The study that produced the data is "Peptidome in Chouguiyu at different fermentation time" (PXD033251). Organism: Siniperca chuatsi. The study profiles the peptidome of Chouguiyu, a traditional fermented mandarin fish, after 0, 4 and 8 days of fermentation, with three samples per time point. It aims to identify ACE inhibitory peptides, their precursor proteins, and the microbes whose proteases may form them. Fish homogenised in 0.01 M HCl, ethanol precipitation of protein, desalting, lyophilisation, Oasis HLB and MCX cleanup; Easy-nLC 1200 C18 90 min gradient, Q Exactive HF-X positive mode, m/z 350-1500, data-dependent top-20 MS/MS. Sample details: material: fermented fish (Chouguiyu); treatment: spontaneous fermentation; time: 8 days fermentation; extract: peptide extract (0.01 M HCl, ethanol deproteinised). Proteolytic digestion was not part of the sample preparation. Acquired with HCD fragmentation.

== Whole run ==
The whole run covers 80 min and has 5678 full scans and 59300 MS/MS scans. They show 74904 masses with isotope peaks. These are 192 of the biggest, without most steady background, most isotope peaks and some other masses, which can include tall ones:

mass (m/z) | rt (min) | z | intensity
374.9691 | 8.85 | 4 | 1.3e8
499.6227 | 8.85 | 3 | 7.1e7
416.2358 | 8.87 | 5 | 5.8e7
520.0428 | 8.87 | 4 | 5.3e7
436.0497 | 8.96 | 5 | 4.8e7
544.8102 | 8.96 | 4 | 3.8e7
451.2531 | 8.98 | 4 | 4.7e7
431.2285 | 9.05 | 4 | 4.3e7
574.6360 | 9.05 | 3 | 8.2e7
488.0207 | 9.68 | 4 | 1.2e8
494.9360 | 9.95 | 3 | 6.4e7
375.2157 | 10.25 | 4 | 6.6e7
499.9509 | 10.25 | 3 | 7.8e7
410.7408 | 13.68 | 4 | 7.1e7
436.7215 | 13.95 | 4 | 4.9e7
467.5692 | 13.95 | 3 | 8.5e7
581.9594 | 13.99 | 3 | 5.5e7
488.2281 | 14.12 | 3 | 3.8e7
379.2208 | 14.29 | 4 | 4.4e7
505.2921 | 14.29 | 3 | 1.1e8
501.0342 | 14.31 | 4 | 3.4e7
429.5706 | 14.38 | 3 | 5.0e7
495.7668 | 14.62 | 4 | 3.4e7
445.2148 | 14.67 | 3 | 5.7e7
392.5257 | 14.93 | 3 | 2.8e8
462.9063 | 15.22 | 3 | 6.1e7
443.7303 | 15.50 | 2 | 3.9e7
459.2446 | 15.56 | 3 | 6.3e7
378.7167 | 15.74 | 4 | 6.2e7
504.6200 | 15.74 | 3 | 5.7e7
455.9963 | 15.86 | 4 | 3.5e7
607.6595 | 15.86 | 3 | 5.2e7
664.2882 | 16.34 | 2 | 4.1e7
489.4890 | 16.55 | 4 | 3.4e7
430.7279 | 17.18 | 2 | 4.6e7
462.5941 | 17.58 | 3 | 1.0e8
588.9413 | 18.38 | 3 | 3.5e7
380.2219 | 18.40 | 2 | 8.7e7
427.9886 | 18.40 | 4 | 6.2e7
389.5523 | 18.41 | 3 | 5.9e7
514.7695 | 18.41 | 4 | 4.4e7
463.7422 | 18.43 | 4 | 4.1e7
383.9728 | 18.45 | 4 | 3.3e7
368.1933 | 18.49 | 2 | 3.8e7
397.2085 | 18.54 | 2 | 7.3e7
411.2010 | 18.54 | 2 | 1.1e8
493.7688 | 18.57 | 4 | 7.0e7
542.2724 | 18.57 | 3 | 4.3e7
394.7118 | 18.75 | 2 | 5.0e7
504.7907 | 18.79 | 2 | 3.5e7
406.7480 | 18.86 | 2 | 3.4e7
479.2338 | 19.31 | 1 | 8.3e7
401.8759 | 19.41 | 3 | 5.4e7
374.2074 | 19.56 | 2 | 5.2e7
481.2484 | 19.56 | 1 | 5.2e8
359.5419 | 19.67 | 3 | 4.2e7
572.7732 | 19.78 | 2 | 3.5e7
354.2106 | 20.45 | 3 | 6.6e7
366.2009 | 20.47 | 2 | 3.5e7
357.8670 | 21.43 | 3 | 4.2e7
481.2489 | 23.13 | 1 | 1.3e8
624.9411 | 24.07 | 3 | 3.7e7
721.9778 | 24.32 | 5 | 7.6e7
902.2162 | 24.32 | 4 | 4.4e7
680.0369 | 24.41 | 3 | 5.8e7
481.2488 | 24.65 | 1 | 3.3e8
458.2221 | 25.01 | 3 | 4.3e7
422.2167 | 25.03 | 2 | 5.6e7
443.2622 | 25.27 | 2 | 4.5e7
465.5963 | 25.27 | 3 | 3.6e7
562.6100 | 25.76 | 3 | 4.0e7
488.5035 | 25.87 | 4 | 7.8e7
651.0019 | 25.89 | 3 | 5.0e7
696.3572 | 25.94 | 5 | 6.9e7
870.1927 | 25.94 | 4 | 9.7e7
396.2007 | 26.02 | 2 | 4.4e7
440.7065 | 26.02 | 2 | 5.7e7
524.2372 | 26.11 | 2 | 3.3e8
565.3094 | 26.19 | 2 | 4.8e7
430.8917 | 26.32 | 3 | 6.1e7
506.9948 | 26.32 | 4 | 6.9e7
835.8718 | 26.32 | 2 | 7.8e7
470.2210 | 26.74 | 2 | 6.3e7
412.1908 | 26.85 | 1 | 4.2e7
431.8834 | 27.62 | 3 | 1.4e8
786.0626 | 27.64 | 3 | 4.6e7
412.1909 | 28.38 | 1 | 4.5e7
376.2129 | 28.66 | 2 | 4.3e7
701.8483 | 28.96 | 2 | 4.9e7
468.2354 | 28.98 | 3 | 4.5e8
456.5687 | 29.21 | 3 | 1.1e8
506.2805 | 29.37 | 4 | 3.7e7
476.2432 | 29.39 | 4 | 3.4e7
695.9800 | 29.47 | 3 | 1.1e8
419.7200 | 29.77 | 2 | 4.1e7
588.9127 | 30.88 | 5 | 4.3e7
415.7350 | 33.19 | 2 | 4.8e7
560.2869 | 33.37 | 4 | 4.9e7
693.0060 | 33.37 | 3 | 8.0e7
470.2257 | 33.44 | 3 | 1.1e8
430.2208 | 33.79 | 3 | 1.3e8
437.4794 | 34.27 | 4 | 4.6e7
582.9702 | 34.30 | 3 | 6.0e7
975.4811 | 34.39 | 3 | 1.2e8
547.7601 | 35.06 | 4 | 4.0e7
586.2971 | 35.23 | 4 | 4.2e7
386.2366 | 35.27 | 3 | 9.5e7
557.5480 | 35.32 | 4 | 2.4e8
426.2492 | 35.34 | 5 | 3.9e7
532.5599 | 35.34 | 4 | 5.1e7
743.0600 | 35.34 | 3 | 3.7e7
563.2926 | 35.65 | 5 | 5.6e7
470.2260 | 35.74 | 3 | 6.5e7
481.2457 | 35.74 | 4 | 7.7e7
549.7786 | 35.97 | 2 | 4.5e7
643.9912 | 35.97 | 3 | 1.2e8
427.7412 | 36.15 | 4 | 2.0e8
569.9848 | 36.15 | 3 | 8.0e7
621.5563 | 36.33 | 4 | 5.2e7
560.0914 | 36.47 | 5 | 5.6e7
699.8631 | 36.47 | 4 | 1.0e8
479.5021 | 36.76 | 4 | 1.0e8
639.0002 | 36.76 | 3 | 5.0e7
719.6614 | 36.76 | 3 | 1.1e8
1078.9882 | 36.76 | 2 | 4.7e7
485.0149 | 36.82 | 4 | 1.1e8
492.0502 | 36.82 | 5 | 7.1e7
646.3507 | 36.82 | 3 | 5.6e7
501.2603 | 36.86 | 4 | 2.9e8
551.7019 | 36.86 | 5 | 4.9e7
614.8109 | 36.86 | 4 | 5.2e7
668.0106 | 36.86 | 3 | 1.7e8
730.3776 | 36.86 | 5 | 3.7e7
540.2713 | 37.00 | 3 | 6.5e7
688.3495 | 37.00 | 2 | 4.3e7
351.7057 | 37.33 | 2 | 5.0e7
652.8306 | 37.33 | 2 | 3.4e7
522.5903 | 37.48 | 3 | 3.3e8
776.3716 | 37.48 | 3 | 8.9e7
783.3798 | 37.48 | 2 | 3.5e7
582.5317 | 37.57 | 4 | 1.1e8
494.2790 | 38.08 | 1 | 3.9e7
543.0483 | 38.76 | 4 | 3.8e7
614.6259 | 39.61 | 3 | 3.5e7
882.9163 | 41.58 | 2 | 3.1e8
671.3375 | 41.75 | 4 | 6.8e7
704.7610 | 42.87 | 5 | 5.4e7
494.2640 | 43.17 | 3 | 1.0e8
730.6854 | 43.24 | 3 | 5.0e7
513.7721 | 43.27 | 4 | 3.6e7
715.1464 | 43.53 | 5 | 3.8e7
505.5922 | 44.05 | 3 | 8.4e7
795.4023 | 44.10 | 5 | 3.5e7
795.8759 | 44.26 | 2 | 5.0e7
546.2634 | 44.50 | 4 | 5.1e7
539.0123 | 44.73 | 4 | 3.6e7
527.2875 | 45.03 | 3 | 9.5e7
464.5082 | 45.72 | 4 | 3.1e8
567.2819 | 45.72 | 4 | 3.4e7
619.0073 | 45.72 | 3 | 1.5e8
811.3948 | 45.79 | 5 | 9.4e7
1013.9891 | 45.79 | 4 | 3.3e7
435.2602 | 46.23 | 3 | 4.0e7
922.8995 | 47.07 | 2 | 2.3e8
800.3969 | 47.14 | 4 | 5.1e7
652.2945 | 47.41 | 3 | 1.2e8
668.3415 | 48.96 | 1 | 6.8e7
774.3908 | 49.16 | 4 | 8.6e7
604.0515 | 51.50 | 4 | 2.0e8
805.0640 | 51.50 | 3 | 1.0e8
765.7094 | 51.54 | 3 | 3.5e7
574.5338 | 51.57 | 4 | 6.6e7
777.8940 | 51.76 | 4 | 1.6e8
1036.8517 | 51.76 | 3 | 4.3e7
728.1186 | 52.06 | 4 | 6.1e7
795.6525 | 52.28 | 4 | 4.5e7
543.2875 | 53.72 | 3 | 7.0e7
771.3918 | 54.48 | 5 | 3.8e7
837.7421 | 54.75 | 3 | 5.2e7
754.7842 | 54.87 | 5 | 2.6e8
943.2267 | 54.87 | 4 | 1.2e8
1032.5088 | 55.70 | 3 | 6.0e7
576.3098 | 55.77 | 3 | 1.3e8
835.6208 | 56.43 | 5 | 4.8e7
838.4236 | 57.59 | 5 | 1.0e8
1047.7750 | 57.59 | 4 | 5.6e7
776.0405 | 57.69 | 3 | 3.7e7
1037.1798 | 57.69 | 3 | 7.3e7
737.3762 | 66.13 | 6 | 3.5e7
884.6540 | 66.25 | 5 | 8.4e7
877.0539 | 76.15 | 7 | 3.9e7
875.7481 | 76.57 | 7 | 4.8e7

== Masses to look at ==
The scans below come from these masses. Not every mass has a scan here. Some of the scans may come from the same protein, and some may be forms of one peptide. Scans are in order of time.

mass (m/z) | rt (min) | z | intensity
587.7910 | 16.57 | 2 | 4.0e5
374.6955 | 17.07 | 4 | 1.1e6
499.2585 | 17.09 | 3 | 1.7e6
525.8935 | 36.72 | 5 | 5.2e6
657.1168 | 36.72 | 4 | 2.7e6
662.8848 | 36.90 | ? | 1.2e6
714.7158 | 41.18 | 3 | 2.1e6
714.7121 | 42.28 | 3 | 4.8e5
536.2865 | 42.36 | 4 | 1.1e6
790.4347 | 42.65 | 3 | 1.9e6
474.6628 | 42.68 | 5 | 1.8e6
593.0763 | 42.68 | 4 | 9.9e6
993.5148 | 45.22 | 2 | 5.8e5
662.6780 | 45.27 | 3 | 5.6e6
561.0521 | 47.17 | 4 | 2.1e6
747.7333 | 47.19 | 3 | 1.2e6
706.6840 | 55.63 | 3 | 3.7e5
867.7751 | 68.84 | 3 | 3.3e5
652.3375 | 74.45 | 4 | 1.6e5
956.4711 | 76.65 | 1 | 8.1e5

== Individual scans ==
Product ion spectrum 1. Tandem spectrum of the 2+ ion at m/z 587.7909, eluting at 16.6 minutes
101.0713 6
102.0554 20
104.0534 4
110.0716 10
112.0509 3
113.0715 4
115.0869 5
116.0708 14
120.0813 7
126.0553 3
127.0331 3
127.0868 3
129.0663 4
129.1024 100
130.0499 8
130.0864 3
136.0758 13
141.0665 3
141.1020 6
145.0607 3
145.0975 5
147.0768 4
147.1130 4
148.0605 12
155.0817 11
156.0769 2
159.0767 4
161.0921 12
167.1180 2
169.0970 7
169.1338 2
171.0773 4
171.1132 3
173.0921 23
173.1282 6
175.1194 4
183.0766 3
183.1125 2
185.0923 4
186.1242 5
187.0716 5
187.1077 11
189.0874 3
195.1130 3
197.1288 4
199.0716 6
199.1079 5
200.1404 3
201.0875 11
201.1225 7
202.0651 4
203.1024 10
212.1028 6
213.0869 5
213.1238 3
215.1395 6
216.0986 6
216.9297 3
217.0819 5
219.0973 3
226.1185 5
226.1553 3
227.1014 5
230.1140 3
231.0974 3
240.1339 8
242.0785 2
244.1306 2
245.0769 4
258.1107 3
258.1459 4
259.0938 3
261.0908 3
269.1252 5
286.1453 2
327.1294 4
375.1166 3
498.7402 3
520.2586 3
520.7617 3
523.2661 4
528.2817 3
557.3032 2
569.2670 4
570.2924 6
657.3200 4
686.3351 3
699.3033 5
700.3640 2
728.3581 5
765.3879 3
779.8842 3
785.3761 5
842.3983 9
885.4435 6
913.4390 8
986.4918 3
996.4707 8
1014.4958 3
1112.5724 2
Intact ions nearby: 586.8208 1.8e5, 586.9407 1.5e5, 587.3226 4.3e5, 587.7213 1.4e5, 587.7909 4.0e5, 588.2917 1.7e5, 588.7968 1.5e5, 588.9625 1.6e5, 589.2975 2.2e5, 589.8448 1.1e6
Candidate peptides:
  ERLEEAGGATAA | 0.99
Fragment ions:
| m/z | ion |
|---|---|
| 102.06 | a1 |
| 161.09 | y2 |
| 842.40 | b8 |
| 913.44 | b9 |
| 996.47 | b10-H2O |
| 885.44 | a9 |
| 728.36 | b6 |
| 269.13 | b2-NH3 |
| 785.38 | b7 |
| 657.32 | b5 |
| 523.27 | y11²⁺ |
| 1014.50 | b10 |
| 528.28 | b4 |
| 986.49 | a10 |
| 498.74 | b10-H2O²⁺ |
| 700.36 | a6 |
| 244.13 | y3-H2O |

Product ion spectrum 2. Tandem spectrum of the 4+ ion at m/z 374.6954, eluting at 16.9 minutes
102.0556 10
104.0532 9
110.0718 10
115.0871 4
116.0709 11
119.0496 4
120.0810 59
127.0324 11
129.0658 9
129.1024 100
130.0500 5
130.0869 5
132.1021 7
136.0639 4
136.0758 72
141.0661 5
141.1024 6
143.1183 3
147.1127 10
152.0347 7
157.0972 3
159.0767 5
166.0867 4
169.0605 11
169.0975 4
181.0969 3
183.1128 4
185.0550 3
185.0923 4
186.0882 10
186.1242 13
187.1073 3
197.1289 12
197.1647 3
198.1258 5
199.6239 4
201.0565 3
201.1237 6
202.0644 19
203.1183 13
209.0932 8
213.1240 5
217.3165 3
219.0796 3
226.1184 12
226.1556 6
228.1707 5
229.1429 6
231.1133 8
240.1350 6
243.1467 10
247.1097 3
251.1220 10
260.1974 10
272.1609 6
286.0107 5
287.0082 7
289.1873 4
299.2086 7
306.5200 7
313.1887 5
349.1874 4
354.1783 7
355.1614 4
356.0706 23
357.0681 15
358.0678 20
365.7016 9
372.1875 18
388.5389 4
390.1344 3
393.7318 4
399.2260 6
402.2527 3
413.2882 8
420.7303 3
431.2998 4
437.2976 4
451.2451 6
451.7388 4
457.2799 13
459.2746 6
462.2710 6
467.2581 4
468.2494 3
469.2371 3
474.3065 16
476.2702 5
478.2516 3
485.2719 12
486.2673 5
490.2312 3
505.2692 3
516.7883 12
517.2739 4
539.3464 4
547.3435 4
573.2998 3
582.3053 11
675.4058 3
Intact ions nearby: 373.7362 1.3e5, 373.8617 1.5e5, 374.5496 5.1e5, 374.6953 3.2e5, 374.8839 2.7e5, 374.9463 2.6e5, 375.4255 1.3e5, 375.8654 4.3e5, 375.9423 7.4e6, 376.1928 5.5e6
Candidate peptides:
  GQFMDNKKASEKL | 0.99
Fragment ions:
| m/z | ion |
|---|---|
| 120.08 | imm. F |
| 516.79 | y9²⁺ |
| 169.06 | b2-NH3 |
| 582.31 | y10²⁺ |
| 186.09 | b2 |
| 102.06 | imm. E |
| 260.20 | y2 |
| 104.05 | imm. M |
| 132.10 | y1 |
| 306.52 | y8³⁺ |
| 459.27 | y8²⁺ |
| 476.27 | y4 |
| 388.54 | y10³⁺ |
| 675.41 | y6 |
| 573.30 | y10-H2O²⁺ |
| 402.25 | y7²⁺ |

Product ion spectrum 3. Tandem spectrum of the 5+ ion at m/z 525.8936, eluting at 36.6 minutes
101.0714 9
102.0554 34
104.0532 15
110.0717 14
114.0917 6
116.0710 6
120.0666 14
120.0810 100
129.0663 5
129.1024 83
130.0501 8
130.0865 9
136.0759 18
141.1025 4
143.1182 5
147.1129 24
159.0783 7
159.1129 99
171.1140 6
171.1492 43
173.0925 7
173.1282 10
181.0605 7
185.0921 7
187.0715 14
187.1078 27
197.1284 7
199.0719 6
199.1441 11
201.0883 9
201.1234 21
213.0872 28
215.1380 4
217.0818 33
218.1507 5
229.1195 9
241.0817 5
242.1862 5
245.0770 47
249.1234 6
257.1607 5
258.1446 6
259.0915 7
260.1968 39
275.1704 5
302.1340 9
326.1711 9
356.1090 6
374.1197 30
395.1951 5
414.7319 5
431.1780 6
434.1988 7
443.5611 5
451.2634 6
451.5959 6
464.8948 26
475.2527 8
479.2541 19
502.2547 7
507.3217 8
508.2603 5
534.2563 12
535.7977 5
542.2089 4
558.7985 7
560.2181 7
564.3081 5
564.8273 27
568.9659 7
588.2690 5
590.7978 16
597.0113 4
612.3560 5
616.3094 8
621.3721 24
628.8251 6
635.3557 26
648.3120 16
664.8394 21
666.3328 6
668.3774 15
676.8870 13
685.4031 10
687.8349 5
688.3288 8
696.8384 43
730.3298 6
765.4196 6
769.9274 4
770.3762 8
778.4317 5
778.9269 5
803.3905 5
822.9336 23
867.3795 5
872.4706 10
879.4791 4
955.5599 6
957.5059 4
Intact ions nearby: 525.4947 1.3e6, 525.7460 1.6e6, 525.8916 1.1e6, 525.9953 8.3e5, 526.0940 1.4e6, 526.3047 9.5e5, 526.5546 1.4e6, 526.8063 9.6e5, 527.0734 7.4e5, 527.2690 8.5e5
Candidate peptides:
  KKQADSVAELGEQIDNLQRVKQK | 0.99
Fragment ions:
| m/z | ion |
|---|---|
| 129.10 | b2²⁺ |
| 102.06 | imm. E |
| 564.83 | y9²⁺ |
| 147.11 | y1 |
| 621.37 | y10²⁺ |
| 479.25 | b9²⁺ |
| 676.89 | y11-NH3²⁺ |
| 685.40 | y11²⁺ |
| 101.07 | imm. Q |
| 130.09 | y1-NH3 |
| 507.32 | y8²⁺ |
| 258.14 | y2-NH3 |
| 628.83 | b12²⁺ |
| 414.73 | b8²⁺ |
| 612.36 | y10-H2O²⁺ |
| 257.16 | y2-H2O |
| 778.93 | y13²⁺ isotope |
| 275.17 | y2 |
| 778.43 | y13²⁺ |
| 564.31 | b11²⁺ |
| 535.80 | b10²⁺ |
| 769.93 | y13-NH3²⁺ |
| 957.51 | b9 |

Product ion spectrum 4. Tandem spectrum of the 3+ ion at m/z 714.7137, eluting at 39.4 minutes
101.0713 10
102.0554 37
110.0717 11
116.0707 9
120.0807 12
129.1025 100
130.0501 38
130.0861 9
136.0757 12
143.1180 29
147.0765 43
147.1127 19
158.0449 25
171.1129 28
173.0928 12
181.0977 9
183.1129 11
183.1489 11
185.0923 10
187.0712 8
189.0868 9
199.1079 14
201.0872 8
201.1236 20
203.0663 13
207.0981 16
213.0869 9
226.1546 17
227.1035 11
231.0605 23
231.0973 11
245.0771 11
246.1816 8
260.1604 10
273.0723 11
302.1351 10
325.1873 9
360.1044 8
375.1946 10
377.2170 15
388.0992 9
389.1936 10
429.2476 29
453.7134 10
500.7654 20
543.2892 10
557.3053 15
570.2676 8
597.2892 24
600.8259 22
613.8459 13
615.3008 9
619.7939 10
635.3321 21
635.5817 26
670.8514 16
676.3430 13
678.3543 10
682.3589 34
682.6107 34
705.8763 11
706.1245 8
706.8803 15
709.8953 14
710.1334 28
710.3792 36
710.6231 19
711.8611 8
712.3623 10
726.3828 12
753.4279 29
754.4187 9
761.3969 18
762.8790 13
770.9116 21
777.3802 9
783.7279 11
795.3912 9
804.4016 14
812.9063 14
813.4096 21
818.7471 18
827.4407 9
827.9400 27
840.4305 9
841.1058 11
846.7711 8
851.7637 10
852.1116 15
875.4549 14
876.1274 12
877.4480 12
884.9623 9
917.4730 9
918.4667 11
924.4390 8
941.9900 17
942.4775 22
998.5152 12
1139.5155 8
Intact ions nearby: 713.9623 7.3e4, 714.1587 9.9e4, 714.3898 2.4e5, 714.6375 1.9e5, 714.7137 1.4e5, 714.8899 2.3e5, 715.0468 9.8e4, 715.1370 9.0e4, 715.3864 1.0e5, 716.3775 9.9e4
Candidate peptides:
  RKKQADSVAELGEQIDNLQ | 0.90
Fragment ions:
| m/z | ion |
|---|---|
| 147.08 | y1 |
| 130.05 | y1-NH3 |
| 102.06 | imm. E |
| 770.91 | b14²⁺ |
| 941.99 | b17²⁺ |
| 557.31 | b10²⁺ |
| 706.88 | b13²⁺ |
| 613.85 | b11²⁺ |
| 998.52 | b18²⁺ |
| 712.36 | y6-H2O |
| 260.16 | y2 |
| 101.07 | imm. Q |
| 827.44 | b15²⁺ |
| 884.96 | b16²⁺ |

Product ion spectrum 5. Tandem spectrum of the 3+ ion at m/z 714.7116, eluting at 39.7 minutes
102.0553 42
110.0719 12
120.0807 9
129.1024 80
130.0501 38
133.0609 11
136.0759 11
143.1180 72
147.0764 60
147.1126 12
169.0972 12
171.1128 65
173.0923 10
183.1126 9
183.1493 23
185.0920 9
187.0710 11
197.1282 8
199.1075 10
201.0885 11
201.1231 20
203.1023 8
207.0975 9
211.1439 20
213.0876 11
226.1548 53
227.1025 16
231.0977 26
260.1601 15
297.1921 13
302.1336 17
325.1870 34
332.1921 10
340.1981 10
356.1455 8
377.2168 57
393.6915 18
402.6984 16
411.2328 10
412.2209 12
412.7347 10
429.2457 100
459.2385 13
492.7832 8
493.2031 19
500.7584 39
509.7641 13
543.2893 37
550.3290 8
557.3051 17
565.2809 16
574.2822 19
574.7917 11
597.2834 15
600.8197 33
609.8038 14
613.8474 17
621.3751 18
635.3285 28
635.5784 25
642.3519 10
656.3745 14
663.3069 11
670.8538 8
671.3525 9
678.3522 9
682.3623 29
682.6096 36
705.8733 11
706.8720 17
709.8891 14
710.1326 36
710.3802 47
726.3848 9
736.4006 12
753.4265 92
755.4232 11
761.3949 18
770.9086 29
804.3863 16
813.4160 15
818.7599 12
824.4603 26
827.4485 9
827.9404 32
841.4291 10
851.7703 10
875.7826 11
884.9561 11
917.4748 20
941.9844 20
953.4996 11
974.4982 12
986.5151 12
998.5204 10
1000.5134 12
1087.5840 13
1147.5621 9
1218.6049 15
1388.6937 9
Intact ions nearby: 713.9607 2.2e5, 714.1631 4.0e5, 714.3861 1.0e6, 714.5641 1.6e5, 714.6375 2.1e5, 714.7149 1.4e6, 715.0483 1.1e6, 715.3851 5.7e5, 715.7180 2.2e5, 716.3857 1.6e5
Same precursor as scan 4 and at about the same time. Shared peaks include that scan's b13²⁺, b14²⁺, b15²⁺, b16²⁺, b17²⁺, b18²⁺, y1 and y2.
Candidate peptides:
  RKKQADSVAELGEQIDNLQ | 0.90
Fragment ions:
| m/z | ion |
|---|---|
| 147.08 | y1 |
| 102.06 | imm. E |
| 130.05 | y1-NH3 |
| 770.91 | b14²⁺ |
| 941.98 | b17²⁺ |
| 613.85 | b11²⁺ |
| 706.87 | b13²⁺ |
| 557.31 | b10²⁺ |
| 260.16 | y2 |
| 884.96 | b16²⁺ |
| 998.52 | b18²⁺ |
| 642.35 | b12²⁺ |
| 827.45 | b15²⁺ |
| 492.78 | b9²⁺ |
Further peaks fit a co-eluting peptide: VAPEEHPTLLTEAPLNPKAN (3+), giving y1 133.06, b2 171.11, y3 332.19, y4 429.25, y5 543.29, y6 656.37, b6 663.31, y7 753.43, y8 824.46, y9 953.50, b9 974.50, b10 1087.58

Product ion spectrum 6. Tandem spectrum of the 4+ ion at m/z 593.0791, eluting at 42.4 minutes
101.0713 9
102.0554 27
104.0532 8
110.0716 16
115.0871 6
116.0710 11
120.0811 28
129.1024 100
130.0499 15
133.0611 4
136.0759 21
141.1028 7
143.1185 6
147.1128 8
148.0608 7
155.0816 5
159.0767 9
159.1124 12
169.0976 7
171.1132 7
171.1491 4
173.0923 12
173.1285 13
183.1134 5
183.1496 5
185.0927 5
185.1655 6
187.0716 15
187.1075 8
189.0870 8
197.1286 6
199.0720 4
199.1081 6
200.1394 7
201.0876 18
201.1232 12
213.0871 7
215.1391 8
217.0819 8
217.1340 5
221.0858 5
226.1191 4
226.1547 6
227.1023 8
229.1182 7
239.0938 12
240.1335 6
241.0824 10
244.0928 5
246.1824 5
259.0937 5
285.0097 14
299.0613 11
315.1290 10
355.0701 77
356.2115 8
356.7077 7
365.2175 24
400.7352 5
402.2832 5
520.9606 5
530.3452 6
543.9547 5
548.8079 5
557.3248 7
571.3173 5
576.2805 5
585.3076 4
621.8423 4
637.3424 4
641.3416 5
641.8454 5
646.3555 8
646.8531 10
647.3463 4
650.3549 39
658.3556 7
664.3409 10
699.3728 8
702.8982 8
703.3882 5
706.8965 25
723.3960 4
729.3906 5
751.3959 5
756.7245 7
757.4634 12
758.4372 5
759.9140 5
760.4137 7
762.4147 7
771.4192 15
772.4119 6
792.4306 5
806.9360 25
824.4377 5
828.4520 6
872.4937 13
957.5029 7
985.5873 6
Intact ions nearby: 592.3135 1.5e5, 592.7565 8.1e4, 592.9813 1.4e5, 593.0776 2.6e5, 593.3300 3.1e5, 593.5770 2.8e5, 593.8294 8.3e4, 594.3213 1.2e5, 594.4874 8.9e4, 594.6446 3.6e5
Against scan 3, this peptide measures about 256.14 Da lighter. Shared peaks include that scan's b2²⁺, b9 and y1. Moved by the same mass, divided by the ion's charge: that scan's y11²⁺ to 557.32 (y9²⁺ here), y13²⁺ to 650.35 (y11²⁺ here).
Candidate peptides:
  KKQADSVAELGEQIDNLQRVK | 0.99
Fragment ions:
| m/z | ion |
|---|---|
| 129.10 | b2²⁺ |
| 650.35 | y11²⁺ |
| 102.06 | imm. E |
| 706.90 | y12²⁺ |
| 806.94 | y14²⁺ |
| 771.42 | y13²⁺ |
| 872.49 | y7 |
| 757.46 | y6 |
| 315.13 | internal QAD |
| 101.07 | imm. Q |
| 147.11 | y1 |
| 658.36 | b6 |
| 762.41 | y13-H2O²⁺ |
| 557.32 | y9²⁺ |
| 957.50 | b9 |
| 530.35 | y4 |
| 985.59 | y8 |
| 828.45 | b8 |
| 571.32 | b5 |
| 402.28 | y3 |
| 641.85 | y11-NH3²⁺ |
| 641.34 | y11-H2O²⁺ |
| 548.81 | y9-NH3²⁺ |
| 576.28 | b16³⁺ |
| 246.18 | y2 |
| 621.84 | y10²⁺ |

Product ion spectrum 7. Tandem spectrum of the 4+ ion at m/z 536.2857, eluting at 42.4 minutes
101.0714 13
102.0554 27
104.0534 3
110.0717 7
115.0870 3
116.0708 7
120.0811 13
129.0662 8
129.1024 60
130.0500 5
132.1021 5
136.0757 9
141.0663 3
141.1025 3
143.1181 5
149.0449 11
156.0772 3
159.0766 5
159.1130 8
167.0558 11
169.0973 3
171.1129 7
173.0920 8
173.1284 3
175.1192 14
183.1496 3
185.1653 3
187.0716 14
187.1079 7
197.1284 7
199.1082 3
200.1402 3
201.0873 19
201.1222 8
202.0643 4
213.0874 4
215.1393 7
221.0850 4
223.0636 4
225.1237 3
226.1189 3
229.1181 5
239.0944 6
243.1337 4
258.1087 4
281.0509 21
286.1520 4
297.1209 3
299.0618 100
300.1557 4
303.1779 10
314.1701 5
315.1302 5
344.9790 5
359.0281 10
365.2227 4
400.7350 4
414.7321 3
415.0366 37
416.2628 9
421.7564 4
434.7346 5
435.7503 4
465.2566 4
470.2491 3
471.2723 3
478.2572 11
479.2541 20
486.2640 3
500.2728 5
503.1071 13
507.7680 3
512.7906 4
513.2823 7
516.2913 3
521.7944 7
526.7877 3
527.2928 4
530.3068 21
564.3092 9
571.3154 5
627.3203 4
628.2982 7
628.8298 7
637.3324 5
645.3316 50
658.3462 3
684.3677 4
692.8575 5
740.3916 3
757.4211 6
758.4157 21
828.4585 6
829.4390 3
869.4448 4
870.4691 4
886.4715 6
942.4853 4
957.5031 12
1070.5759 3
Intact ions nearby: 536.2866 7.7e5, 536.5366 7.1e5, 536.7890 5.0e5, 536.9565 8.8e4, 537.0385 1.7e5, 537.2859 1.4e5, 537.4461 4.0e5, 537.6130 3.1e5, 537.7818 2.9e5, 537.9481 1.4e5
Relative to scan 6, this peptide measures about 227.17 Da lighter. The peaks in common include that scan's b2²⁺, b5, b6, b8 and b9. Moved by the same mass: that scan's y4 to 303.18 (y2 here), y7 to 645.33 (y5 here), y8 to 758.42 (y6 here).
Candidate peptides:
  KKQADSVAELGEQIDNLQR | 0.99
Fragment ions:
| m/z | ion |
|---|---|
| 129.10 | b2²⁺ |
| 645.33 | y5 |
| 102.06 | imm. E |
| 758.42 | y6 |
| 530.31 | y4 |
| 479.25 | b9²⁺ |
| 175.12 | y1 |
| 101.07 | imm. Q |
| 957.50 | b9 |
| 303.18 | y2 |
| 564.31 | b11²⁺ |
| 416.26 | y3 |
| 513.28 | y4-NH3 |
| 628.83 | b12²⁺ |
| 628.30 | y5-NH3 |
| 828.46 | b8 |
| 757.42 | b7 |
| 886.47 | y7 |
| 571.32 | b5 |
| 314.17 | internal AEL |
| 692.86 | b13²⁺ |
| 315.13 | internal QAD |
| 434.73 | y7-H2O²⁺ |
| 869.44 | y7-NH3 |
| 286.15 | y2-NH3 |
| 300.16 | internal VAE |
| 627.32 | y5-H2O |
| 527.29 | b10-H2O²⁺ isotope |
| 740.39 | b7-NH3 |
| 658.35 | b6 |
| 470.25 | b9-H2O²⁺ |
| 414.73 | b8²⁺ |
| 526.79 | b10-H2O²⁺ |
| 1070.58 | b10 |

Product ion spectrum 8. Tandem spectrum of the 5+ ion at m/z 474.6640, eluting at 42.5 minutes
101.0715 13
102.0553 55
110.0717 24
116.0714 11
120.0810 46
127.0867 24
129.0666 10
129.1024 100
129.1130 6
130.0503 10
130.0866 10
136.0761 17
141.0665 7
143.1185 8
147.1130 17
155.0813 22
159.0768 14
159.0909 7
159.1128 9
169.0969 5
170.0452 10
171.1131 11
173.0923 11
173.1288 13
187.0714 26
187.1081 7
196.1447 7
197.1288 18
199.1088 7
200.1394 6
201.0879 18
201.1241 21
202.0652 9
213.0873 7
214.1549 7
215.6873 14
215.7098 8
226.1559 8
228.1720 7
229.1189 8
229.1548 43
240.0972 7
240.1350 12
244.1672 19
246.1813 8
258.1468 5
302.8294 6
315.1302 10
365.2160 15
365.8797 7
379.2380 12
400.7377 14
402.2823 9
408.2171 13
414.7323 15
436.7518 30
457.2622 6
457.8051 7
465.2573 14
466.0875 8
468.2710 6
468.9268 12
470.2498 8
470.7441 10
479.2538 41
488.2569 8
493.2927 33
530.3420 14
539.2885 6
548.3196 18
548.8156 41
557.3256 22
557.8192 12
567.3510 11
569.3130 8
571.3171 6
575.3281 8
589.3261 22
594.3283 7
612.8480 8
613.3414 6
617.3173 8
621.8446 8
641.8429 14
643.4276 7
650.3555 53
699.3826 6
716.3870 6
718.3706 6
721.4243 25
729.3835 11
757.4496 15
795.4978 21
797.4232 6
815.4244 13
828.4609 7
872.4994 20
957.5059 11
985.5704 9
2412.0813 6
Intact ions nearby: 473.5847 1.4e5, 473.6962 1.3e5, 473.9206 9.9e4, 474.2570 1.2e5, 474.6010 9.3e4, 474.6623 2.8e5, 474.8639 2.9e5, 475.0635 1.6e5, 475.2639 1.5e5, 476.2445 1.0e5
Same neutral mass as scan 6, in a different charge state and at about the same time. Shared peaks include scan 6's y2, y3, y4, y7, y8, y9²⁺, y10²⁺ and y11²⁺.
Candidate peptides:
  KKQADSVAELGEQIDNLQRVK | 0.99
Fragment ions:
| m/z | ion |
|---|---|
| 129.10 | b2²⁺ |
| 102.06 | imm. E |
| 650.36 | y11²⁺ |
| 229.15 | y2-NH3 |
| 479.25 | b9²⁺ |
| 548.82 | y9-NH3²⁺ |
| 493.29 | y8²⁺ |
| 436.75 | y7²⁺ |
| 557.33 | y9²⁺ |
| 872.50 | y7 |
| 548.32 | y9-H2O²⁺ |
| 147.11 | y1 |
| 414.73 | b8²⁺ |
| 641.84 | y11-NH3²⁺ |
| 530.34 | y4 |
| 101.07 | imm. Q |
| 379.24 | y6²⁺ |
| 240.14 | internal SVA-H2O |
| 957.51 | b9 |
| 130.09 | y1-NH3 |
| 470.74 | b9-NH3²⁺ |
| 315.13 | internal QAD |
| 402.28 | y3 |
| 985.57 | y8 |
| 470.25 | b9-H2O²⁺ |
| 621.84 | y10²⁺ |
| 246.18 | y2 |
| 828.46 | b8 |
| 228.17 | y2-H2O |
| 643.43 | y5 |
| 129.11 | imm. R |
| 571.32 | b5 |
| 258.15 | internal SVA |

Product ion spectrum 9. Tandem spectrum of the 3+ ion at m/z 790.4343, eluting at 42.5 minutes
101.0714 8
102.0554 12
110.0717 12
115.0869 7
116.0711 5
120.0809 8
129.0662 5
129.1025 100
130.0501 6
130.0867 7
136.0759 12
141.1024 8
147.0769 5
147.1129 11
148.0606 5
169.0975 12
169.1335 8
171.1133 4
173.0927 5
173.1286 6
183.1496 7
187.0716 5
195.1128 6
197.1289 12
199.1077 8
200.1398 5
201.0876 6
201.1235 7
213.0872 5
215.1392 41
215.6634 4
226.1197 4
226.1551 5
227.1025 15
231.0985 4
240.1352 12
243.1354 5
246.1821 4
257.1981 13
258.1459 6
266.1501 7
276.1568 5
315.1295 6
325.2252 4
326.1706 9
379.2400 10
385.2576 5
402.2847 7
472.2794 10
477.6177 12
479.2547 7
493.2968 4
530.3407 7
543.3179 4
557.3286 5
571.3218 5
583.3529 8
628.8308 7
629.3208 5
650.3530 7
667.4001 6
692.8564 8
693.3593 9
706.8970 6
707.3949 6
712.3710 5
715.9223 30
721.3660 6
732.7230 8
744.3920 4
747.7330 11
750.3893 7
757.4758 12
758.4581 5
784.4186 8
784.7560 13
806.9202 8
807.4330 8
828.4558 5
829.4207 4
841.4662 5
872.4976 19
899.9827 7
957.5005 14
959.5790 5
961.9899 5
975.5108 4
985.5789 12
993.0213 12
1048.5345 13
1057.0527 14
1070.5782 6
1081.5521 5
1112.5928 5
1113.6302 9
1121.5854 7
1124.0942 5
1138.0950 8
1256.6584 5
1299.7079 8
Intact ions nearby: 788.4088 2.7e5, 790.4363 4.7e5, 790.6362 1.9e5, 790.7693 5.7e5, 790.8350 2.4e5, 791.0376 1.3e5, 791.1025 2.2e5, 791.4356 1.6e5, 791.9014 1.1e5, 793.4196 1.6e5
The same neutral mass as scan 8, at another charge and at about the same time. Shared peaks include that scan's y3, y4, y6²⁺, y7, y8, y8²⁺, y9²⁺ and y11²⁺.
Candidate peptides:
  KKQADSVAELGEQIDNLQRVK | 0.99
Fragment ions:
| m/z | ion |
|---|---|
| 129.10 | b2²⁺ |
| 215.14 | internal EL-CO |
| 872.50 | y7 |
| 1057.05 | y19²⁺ |
| 957.50 | b9 |
| 257.20 | b2 |
| 784.76 | parent-NH3³⁺ |
| 1048.53 | y19-NH3²⁺ |
| 757.48 | y6 |
| 993.02 | y18²⁺ |
| 102.06 | imm. E |
| 985.58 | y8 |
| 240.14 | internal SVA-H2O |
| 747.73 | y20³⁺ |
| 147.11 | y1 |
| 379.24 | y6²⁺ |
| 693.36 | b13²⁺ isotope |
| 1113.63 | y9 |
| 1299.71 | y11 |
| 784.42 | parent-H2O³⁺ |
| 692.86 | b13²⁺ |
| 806.92 | b15²⁺ |
| 101.07 | imm. Q |
| 899.98 | y16²⁺ |
| 530.34 | y4 |
| 650.35 | y11²⁺ |
| 402.28 | y3 |
| 628.83 | b12²⁺ |
| 479.25 | b9²⁺ |
| 130.09 | y1-NH3 |
| 201.09 | internal AE |
| 707.39 | y12²⁺ isotope |
| 315.13 | internal QAD |
| 258.15 | internal SVA |
| 706.90 | y12²⁺ |
| 1070.58 | b10 |
| 557.33 | y9²⁺ |
| 1256.66 | b12 |
| 1112.59 | y20-NH3²⁺ |
| 385.26 | b3 |
| 187.07 | internal AD |
| 828.46 | b8 |
| 243.14 | internal EL |
| 571.32 | b5 |
| 173.09 | internal AE-CO |
| 975.51 | b18-H2O²⁺ |
| 246.18 | y2 |
| 493.30 | y8²⁺ |
| 171.11 | internal VA |

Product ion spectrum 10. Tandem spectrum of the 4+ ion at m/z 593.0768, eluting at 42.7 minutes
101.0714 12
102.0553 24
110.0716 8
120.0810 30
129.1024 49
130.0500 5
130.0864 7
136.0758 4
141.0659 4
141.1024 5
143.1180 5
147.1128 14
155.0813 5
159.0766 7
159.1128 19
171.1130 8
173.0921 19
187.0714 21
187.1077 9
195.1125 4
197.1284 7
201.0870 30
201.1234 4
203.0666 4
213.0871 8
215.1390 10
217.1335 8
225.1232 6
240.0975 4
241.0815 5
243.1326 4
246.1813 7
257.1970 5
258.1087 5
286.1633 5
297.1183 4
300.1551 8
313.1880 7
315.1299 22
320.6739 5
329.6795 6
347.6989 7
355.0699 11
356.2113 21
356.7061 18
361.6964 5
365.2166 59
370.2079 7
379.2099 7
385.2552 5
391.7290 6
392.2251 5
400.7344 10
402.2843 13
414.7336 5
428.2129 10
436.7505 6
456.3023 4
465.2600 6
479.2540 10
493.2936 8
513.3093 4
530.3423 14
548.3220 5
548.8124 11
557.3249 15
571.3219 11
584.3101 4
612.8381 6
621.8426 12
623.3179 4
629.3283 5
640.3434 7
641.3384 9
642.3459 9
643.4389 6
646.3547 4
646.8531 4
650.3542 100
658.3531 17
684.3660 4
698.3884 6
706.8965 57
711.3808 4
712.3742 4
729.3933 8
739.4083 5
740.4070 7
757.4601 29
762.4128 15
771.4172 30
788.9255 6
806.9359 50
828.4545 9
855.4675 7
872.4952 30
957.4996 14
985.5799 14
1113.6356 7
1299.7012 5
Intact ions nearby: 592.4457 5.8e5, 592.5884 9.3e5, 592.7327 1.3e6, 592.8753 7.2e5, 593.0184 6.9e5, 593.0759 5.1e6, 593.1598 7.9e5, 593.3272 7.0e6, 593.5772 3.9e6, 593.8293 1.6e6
The same neutral mass as scan 9, at another charge and at about the same time. The peaks in common include that scan's y7, y8, y8²⁺, y9, y9²⁺, y11, y11²⁺ and y12²⁺.
Candidate peptides:
  KKQADSVAELGEQIDNLQRVK | 0.99
Fragment ions:
| m/z | ion |
|---|---|
| 650.35 | y11²⁺ |
| 706.90 | y12²⁺ |
| 806.94 | y14²⁺ |
| 129.10 | b2²⁺ |
| 872.50 | y7 |
| 201.09 | internal AE |
| 771.42 | y13²⁺ |
| 102.06 | imm. E |
| 315.13 | internal QAD |
| 187.07 | internal AD |
| 173.09 | internal AE-CO |
| 159.11 | internal SV-CO |
| 658.35 | b6 |
| 557.32 | y9²⁺ |
| 762.41 | y13-H2O²⁺ |
| 985.58 | y8 |
| 147.11 | y1 |
| 957.50 | b9 |
| 530.34 | y4 |
| 402.28 | y3 |
| 101.07 | imm. Q |
| 621.84 | y10²⁺ |
| 548.81 | y9-NH3²⁺ |
| 571.32 | b5 |
| 215.14 | internal EL-CO |
| 479.25 | b9²⁺ |
| 428.21 | internal LGEQ |
| 187.11 | internal SV |
| 828.45 | b8 |
| 493.29 | y8²⁺ |
| 171.11 | internal VA |
| 300.16 | internal VAE |
| 640.34 | b6-H2O |
| 379.21 | b7²⁺ |
| 130.09 | y1-NH3 |
| 159.08 | internal AD-CO |
| 855.47 | y7-NH3 |
| 246.18 | y2 |
| 1113.64 | y9 |
| 370.21 | b7-H2O²⁺ |
| 698.39 | y12-NH3²⁺ |
| 612.84 | y10-H2O²⁺ |
| 436.75 | y7²⁺ |
| 329.68 | b6²⁺ |
| 225.12 | internal EL-H2O |
| 414.73 | b8²⁺ |
| 258.11 | internal EQ |
| 143.12 | internal VA-CO |
| 548.32 | y9-H2O²⁺ |
| 1299.70 | y11 |
| 739.41 | b7-H2O |
| 320.67 | b6-H2O²⁺ |
| 286.16 | b5²⁺ |
| 257.20 | b2 |
| 385.26 | b3 |
| 513.31 | y4-NH3 |
| 203.07 | internal DS |
| 243.13 | internal EL |
| 240.10 | internal EQ-H2O |

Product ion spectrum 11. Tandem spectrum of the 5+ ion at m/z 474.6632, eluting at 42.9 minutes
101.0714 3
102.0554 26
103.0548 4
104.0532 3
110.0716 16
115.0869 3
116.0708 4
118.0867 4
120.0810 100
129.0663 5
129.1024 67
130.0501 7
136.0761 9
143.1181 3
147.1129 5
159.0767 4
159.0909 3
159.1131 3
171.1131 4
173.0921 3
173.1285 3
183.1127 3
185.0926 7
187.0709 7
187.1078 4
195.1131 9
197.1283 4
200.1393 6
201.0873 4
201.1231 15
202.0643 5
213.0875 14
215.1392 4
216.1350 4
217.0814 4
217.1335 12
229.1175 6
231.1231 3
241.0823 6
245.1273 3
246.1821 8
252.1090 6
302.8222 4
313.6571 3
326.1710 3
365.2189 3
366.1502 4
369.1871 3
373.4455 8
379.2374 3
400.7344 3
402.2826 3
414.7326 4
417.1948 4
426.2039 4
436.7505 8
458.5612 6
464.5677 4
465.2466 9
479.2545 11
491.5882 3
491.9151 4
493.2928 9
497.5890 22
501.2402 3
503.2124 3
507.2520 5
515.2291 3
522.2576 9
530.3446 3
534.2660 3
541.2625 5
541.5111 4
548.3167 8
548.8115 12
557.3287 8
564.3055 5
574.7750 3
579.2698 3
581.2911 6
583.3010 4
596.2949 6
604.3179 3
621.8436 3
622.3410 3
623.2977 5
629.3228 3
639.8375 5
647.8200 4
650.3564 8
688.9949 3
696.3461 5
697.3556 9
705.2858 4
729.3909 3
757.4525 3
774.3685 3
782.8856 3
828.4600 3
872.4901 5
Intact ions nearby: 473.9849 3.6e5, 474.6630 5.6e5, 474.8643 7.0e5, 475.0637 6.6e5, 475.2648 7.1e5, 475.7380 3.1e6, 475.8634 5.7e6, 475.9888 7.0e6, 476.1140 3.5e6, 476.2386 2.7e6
The same neutral mass as scan 9, in a different charge state and at about the same time. The peaks in common include scan 9's y2, y3, y4, y6²⁺, y7, y8²⁺, y9²⁺ and y11²⁺.
Candidate peptides:
  KKQADSVAELGEQIDNLQRVK | 0.99
Fragment ions:
| m/z | ion |
|---|---|
| 129.10 | b2²⁺ |
| 102.06 | imm. E |
| 548.81 | y9-NH3²⁺ |
| 479.25 | b9²⁺ |
| 493.29 | y8²⁺ |
| 650.36 | y11²⁺ |
| 557.33 | y9²⁺ |
| 548.32 | y9-H2O²⁺ |
| 246.18 | y2 |
| 436.75 | y7²⁺ |
| 872.49 | y7 |
| 147.11 | y1 |
| 564.31 | b11²⁺ |
| 414.73 | b8²⁺ |
| 530.34 | y4 |
| 622.34 | y10²⁺ isotope |
| 621.84 | y10²⁺ |
| 101.07 | imm. Q |
| 402.28 | y3 |
| 379.24 | y6²⁺ |
| 828.46 | b8 |

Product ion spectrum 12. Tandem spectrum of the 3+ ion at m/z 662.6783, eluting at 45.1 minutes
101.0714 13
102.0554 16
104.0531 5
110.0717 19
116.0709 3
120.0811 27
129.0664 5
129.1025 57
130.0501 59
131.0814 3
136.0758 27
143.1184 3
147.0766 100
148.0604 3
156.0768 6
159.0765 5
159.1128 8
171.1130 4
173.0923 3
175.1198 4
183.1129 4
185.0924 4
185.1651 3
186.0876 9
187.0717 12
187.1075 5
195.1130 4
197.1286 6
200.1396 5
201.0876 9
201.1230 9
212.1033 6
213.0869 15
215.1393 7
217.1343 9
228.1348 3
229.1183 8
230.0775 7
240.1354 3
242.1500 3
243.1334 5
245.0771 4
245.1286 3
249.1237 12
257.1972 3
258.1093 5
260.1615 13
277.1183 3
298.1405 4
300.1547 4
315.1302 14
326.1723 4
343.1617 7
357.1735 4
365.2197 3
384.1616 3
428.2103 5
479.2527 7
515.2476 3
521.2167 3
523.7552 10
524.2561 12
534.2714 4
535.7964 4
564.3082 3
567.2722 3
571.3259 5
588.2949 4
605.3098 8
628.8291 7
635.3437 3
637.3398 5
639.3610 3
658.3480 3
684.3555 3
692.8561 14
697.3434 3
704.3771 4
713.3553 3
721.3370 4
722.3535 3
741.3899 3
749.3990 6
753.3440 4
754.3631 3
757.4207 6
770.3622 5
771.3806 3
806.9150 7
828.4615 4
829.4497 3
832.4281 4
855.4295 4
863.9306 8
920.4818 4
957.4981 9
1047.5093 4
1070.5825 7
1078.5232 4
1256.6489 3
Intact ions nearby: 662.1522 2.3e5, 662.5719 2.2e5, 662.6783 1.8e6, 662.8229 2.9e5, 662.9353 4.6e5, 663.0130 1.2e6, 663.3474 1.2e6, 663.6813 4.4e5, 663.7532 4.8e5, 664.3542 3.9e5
Relative to scan 5, the neutral mass is about 156.10 Da lighter. Recurring here: that scan's y1 and y2. Shifted by that mass, divided by the ion's charge: that scan's b10²⁺ to 479.25 (b9²⁺ here), b11²⁺ to 535.80 (b10²⁺ here), b12²⁺ to 564.31 (b11²⁺ here), b13²⁺ to 628.83 (b12²⁺ here), b14²⁺ to 692.86 (b13²⁺ here).
Candidate peptides:
  KKQADSVAELGEQIDNLQ | 0.99
Fragment ions:
| m/z | ion |
|---|---|
| 147.08 | y1 |
| 130.05 | y1-NH3 |
| 129.10 | b2²⁺ |
| 102.06 | imm. E |
| 315.13 | internal QAD |
| 692.86 | b13²⁺ |
| 101.07 | imm. Q |
| 260.16 | y2 |
| 187.07 | internal AD |
| 957.50 | b9 |
| 201.09 | internal AE |
| 201.12 | internal ID-CO |
| 863.93 | b16²⁺ |
| 229.12 | internal ID |
| 159.11 | internal SV-CO |
| 628.83 | b12²⁺ |
| 230.08 | internal DN |
| 343.16 | internal IDN |
| 1070.58 | b10 |
| 806.92 | b15²⁺ |
| 479.25 | b9²⁺ |
| 757.42 | b7 |
| 749.40 | b14²⁺ |
| 243.13 | y2-NH3 |
| 187.11 | internal SV |
| 159.08 | internal AD-CO |
| 571.33 | b5 |
| 258.11 | internal EQ |
| 200.14 | internal NL-CO |
| 129.07 | y1-H2O |
| 535.80 | b10²⁺ |
| 300.15 | internal VAE |
| 828.46 | b8 |
| 855.43 | b16-NH3²⁺ |
| 357.17 | y3-NH3 |
| 920.48 | b17²⁺ |
| 171.11 | internal VA |
| 1256.65 | b12 |
| 228.13 | internal NL |
| 143.12 | internal VA-CO |
| 564.31 | b11²⁺ |
| 713.36 | y6-NH3 |
| 242.15 | y2-H2O |
| 173.09 | internal AE-CO |
| 257.20 | b2 |
| 658.35 | b6 |

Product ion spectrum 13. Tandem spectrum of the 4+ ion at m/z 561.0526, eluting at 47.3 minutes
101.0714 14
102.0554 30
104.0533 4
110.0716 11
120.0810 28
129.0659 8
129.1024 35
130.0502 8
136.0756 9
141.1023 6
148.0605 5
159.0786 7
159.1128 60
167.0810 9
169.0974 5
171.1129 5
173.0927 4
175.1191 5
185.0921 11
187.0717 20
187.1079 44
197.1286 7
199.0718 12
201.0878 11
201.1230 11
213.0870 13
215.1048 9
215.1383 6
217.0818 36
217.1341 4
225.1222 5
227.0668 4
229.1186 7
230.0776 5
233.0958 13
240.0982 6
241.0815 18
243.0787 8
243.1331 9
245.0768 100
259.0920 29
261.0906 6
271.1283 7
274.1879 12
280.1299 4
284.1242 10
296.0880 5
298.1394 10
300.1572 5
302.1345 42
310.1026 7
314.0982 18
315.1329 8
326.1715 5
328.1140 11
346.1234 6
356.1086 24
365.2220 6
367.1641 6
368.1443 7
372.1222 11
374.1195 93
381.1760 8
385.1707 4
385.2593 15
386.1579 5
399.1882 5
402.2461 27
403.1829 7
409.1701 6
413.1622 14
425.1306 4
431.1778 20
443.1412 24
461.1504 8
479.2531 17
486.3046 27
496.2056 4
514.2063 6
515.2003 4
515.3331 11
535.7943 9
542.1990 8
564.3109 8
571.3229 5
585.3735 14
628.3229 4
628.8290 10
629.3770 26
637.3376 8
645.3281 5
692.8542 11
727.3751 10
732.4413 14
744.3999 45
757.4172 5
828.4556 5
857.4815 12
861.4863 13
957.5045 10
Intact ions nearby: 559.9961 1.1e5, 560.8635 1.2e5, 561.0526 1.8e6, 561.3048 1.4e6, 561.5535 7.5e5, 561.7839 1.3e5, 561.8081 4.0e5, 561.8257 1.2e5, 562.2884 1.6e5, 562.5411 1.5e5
Against scan 7, the neutral mass is about 99.07 Da heavier. Shared peaks include scan 7's b5, b7, b8, b9, b9²⁺, b11²⁺, b12²⁺ and b13²⁺. Shifted by that mass: that scan's y1 to 274.19 (y2 here), y2 to 402.25 (y3 here), y3 to 515.33 (y4 here), y4 to 629.38 (y5 here), y5 to 744.40 (y6 here).
Candidate peptides:
  KKQADSVAELGEQIDNLQRV | 0.99
Fragment ions:
| m/z | ion |
|---|---|
| 744.40 | y6 |
| 129.10 | b2²⁺ |
| 102.06 | imm. E |
| 402.25 | y3 |
| 629.38 | y5 |
| 479.25 | b9²⁺ |
| 385.26 | b3 |
| 101.07 | imm. Q |
| 274.19 | y2 |
| 857.48 | y7 |
| 692.85 | b13²⁺ |
| 515.33 | y4 |
| 628.83 | b12²⁺ |
| 727.38 | y6-NH3 |
| 957.50 | b9 |
| 535.79 | b10²⁺ |
| 564.31 | b11²⁺ |
| 571.32 | b5 |
| 757.42 | b7 |
| 828.46 | b8 |

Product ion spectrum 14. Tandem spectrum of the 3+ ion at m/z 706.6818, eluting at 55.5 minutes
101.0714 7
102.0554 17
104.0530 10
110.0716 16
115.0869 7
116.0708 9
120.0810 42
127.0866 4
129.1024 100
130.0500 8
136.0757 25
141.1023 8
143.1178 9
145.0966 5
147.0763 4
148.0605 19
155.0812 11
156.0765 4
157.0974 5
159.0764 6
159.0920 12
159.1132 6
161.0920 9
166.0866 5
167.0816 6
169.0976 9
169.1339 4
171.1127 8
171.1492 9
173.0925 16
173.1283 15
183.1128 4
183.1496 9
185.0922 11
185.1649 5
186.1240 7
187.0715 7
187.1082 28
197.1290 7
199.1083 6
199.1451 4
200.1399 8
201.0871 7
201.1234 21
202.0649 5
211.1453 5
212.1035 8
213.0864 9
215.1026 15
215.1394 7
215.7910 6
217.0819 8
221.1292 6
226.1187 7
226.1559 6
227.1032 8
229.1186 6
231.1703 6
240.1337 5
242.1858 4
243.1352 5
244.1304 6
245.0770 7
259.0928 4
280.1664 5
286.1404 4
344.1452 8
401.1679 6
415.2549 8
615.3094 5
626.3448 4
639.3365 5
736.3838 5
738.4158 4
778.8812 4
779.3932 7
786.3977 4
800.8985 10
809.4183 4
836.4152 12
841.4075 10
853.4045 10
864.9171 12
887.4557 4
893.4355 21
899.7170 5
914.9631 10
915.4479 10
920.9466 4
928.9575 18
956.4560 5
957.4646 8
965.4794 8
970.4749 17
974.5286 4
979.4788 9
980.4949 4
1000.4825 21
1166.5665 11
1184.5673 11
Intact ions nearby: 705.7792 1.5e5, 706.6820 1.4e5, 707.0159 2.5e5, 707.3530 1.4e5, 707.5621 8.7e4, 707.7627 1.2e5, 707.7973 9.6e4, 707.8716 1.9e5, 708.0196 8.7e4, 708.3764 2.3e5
Candidate peptides:
  SRELEEISERLEEAGGATAA | 0.90
Fragment ions:
| m/z | ion |
|---|---|
| 893.44 | b16²⁺ |
| 928.96 | b17²⁺ |
| 102.06 | imm. E |
| 970.47 | b18-H2O²⁺ |
| 864.92 | b15²⁺ |
| 836.42 | b14²⁺ |
| 800.90 | b13²⁺ |
| 161.09 | y2 |
| 979.48 | b18²⁺ |
| 244.13 | y3-H2O |
| 736.38 | b12²⁺ |
| 615.31 | b5 |

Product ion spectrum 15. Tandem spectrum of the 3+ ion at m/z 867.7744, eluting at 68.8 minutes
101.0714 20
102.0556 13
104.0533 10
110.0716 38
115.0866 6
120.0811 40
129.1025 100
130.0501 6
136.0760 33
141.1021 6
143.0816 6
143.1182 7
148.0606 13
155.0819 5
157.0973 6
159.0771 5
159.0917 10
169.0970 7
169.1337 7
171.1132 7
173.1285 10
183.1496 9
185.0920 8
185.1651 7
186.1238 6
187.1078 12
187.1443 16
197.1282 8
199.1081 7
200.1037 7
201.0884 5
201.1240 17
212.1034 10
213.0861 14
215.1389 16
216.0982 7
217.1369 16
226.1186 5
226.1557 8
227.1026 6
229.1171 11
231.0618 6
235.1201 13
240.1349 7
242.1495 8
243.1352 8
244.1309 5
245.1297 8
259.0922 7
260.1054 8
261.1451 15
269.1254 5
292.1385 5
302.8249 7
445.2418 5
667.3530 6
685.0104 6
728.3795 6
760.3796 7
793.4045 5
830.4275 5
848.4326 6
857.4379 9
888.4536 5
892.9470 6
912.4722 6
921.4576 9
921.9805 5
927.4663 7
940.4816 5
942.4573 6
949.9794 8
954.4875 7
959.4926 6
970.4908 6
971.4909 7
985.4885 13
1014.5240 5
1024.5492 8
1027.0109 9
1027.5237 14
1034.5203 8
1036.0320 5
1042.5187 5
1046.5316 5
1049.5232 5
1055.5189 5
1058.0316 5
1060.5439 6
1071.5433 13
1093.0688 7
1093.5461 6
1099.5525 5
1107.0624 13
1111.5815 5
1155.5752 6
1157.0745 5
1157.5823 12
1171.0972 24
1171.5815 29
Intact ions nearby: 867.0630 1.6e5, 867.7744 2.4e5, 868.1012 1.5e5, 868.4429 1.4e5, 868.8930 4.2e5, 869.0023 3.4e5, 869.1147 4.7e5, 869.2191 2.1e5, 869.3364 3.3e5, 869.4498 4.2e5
Candidate peptides:
  LSRELEEISERLEEAGGATAAQIE | 0.99
Fragment ions:
| m/z | ion |
|---|---|
| 1171.10 | b22²⁺ |
| 101.07 | imm. Q |
| 201.12 | b2 |
| 261.15 | y2 |
| 1027.52 | b19-NH3²⁺ |
| 1107.06 | b21²⁺ |
| 1071.54 | b20²⁺ |
| 985.49 | b18²⁺ |
| 235.12 | b4-NH3²⁺ |
| 102.06 | imm. E |
| 148.06 | y1 |
| 173.13 | a2 |
| 857.44 | b7 |
| 921.46 | b16²⁺ |
| 1027.01 | b19-H2O²⁺ |
| 949.98 | b17²⁺ |
| 243.14 | y2-H2O |
| 760.38 | y8 |
| 130.05 | y1-H2O |
| 892.95 | b15²⁺ |
| 728.38 | b6 |
| 912.47 | b16-H2O²⁺ |
| 848.43 | b14-H2O²⁺ |
| 1036.03 | b19²⁺ |
| 244.13 | internal ATA |
| 226.12 | internal ATA-H2O |
| 888.45 | y10 |
| 1049.52 | y20-H2O²⁺ |

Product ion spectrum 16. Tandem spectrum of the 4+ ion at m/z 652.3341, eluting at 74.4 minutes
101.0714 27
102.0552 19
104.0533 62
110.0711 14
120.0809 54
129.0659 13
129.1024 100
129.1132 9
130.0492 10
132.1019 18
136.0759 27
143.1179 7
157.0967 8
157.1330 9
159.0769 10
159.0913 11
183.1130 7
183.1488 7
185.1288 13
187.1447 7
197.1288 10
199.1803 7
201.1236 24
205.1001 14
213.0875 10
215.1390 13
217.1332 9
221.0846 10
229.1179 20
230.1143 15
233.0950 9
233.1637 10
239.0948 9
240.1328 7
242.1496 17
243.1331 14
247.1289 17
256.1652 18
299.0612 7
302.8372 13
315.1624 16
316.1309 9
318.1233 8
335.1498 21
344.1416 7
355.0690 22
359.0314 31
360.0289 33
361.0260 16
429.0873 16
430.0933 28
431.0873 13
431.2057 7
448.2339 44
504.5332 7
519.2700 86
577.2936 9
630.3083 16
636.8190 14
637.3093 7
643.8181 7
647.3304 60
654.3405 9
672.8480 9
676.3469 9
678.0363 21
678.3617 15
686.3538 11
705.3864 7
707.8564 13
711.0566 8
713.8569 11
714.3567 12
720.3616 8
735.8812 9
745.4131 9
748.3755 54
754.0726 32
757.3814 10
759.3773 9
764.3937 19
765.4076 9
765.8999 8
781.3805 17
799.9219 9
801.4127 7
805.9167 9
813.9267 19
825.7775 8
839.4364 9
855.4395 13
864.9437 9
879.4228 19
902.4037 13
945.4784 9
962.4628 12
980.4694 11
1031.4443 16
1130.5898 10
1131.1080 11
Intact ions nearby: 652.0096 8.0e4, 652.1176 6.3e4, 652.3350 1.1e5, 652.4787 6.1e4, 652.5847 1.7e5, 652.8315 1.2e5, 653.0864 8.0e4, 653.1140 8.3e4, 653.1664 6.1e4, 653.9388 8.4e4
Candidate peptides:
  GALEEMRDEKLAALVTMTQALCRG | 0.99
Fragment ions:
| m/z | ion |
|---|---|
| 519.27 | y5 |
| 104.05 | imm. M |
| 647.33 | y6 |
| 748.38 | y7 |
| 448.23 | y4 |
| 101.07 | a2 |
| 335.15 | y3 |
| 102.06 | imm. E |
| 879.42 | y8 |
| 764.39 | b14²⁺ |
| 813.93 | b15²⁺ |
| 256.17 | internal LAA |
| 242.15 | b3 |
| 630.31 | y6-NH3 |
| 1031.44 | b9 |
| 636.82 | b11²⁺ |
| 902.40 | b8 |
| 129.07 | b2 |
| 707.86 | b13²⁺ |
| 855.44 | b16-H2O²⁺ |
| 962.46 | y9-H2O |
| 980.47 | y9 |
| 129.11 | imm. R |
| 318.12 | y3-NH3 |
| 720.36 | b20³⁺ |
| 431.21 | y4-NH3 |

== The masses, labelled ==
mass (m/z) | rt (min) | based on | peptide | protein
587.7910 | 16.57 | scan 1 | ERLEEAGGATAA | Fast skeletal muscle myosin heavy chain isoform 3 (G0YU50)
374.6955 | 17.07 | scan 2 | GQFMDNKKASEKL | Fast skeletal muscle myosin heavy chain isoform 3 (G0YU50)
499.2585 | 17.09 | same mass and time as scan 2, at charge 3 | GQFMDNKKASEKL | Fast skeletal muscle myosin heavy chain isoform 3 (G0YU50)
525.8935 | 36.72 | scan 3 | KKQADSVAELGEQIDNLQRVKQK | Fast skeletal muscle myosin heavy chain isoform 3 (G0YU50)
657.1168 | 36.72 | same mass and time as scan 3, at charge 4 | KKQADSVAELGEQIDNLQRVKQK | Fast skeletal muscle myosin heavy chain isoform 3 (G0YU50)
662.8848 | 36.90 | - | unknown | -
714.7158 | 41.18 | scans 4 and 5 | RKKQADSVAELGEQIDNLQ | Fast skeletal muscle myosin heavy chain isoform 3 (G0YU50)
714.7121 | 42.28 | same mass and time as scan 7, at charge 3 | KKQADSVAELGEQIDNLQR | Fast skeletal muscle myosin heavy chain isoform 3 (G0YU50)
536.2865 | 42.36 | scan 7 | KKQADSVAELGEQIDNLQR | Fast skeletal muscle myosin heavy chain isoform 3 (G0YU50)
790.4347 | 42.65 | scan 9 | KKQADSVAELGEQIDNLQRVK | Fast skeletal muscle myosin heavy chain isoform 3 (G0YU50)
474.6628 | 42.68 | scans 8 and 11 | KKQADSVAELGEQIDNLQRVK | Fast skeletal muscle myosin heavy chain isoform 3 (G0YU50)
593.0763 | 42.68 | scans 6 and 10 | KKQADSVAELGEQIDNLQRVK | Fast skeletal muscle myosin heavy chain isoform 3 (G0YU50)
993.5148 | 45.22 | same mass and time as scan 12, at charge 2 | KKQADSVAELGEQIDNLQ | Fast skeletal muscle myosin heavy chain isoform 3 (G0YU50)
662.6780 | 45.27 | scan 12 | KKQADSVAELGEQIDNLQ | Fast skeletal muscle myosin heavy chain isoform 3 (G0YU50)
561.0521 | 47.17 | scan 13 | KKQADSVAELGEQIDNLQRV | Fast skeletal muscle myosin heavy chain isoform 3 (G0YU50)
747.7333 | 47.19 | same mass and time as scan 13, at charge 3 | KKQADSVAELGEQIDNLQRV | Fast skeletal muscle myosin heavy chain isoform 3 (G0YU50)
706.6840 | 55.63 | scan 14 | SRELEEISERLEEAGGATAA | Fast skeletal muscle myosin heavy chain isoform 3 (G0YU50)
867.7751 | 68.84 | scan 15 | LSRELEEISERLEEAGGATAAQIE | Fast skeletal muscle myosin heavy chain isoform 3 (G0YU50)
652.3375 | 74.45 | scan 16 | GALEEMRDEKLAALVTMTQALCRG | Fast skeletal muscle myosin heavy chain isoform 3 (G0YU50)
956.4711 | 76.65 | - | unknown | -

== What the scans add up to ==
- Scans 1, 2, 3, 4, 5, 6, 7, 8, 9, 10, 11, 12, 13, 14, 15 and 16: 11 peptides of Fast skeletal muscle myosin heavy chain isoform 3 (G0YU50, Siniperca chuatsi). These scans cover residues 736-748, 774-797, 1142-1165 and 1196-1219 of its 1937 residues.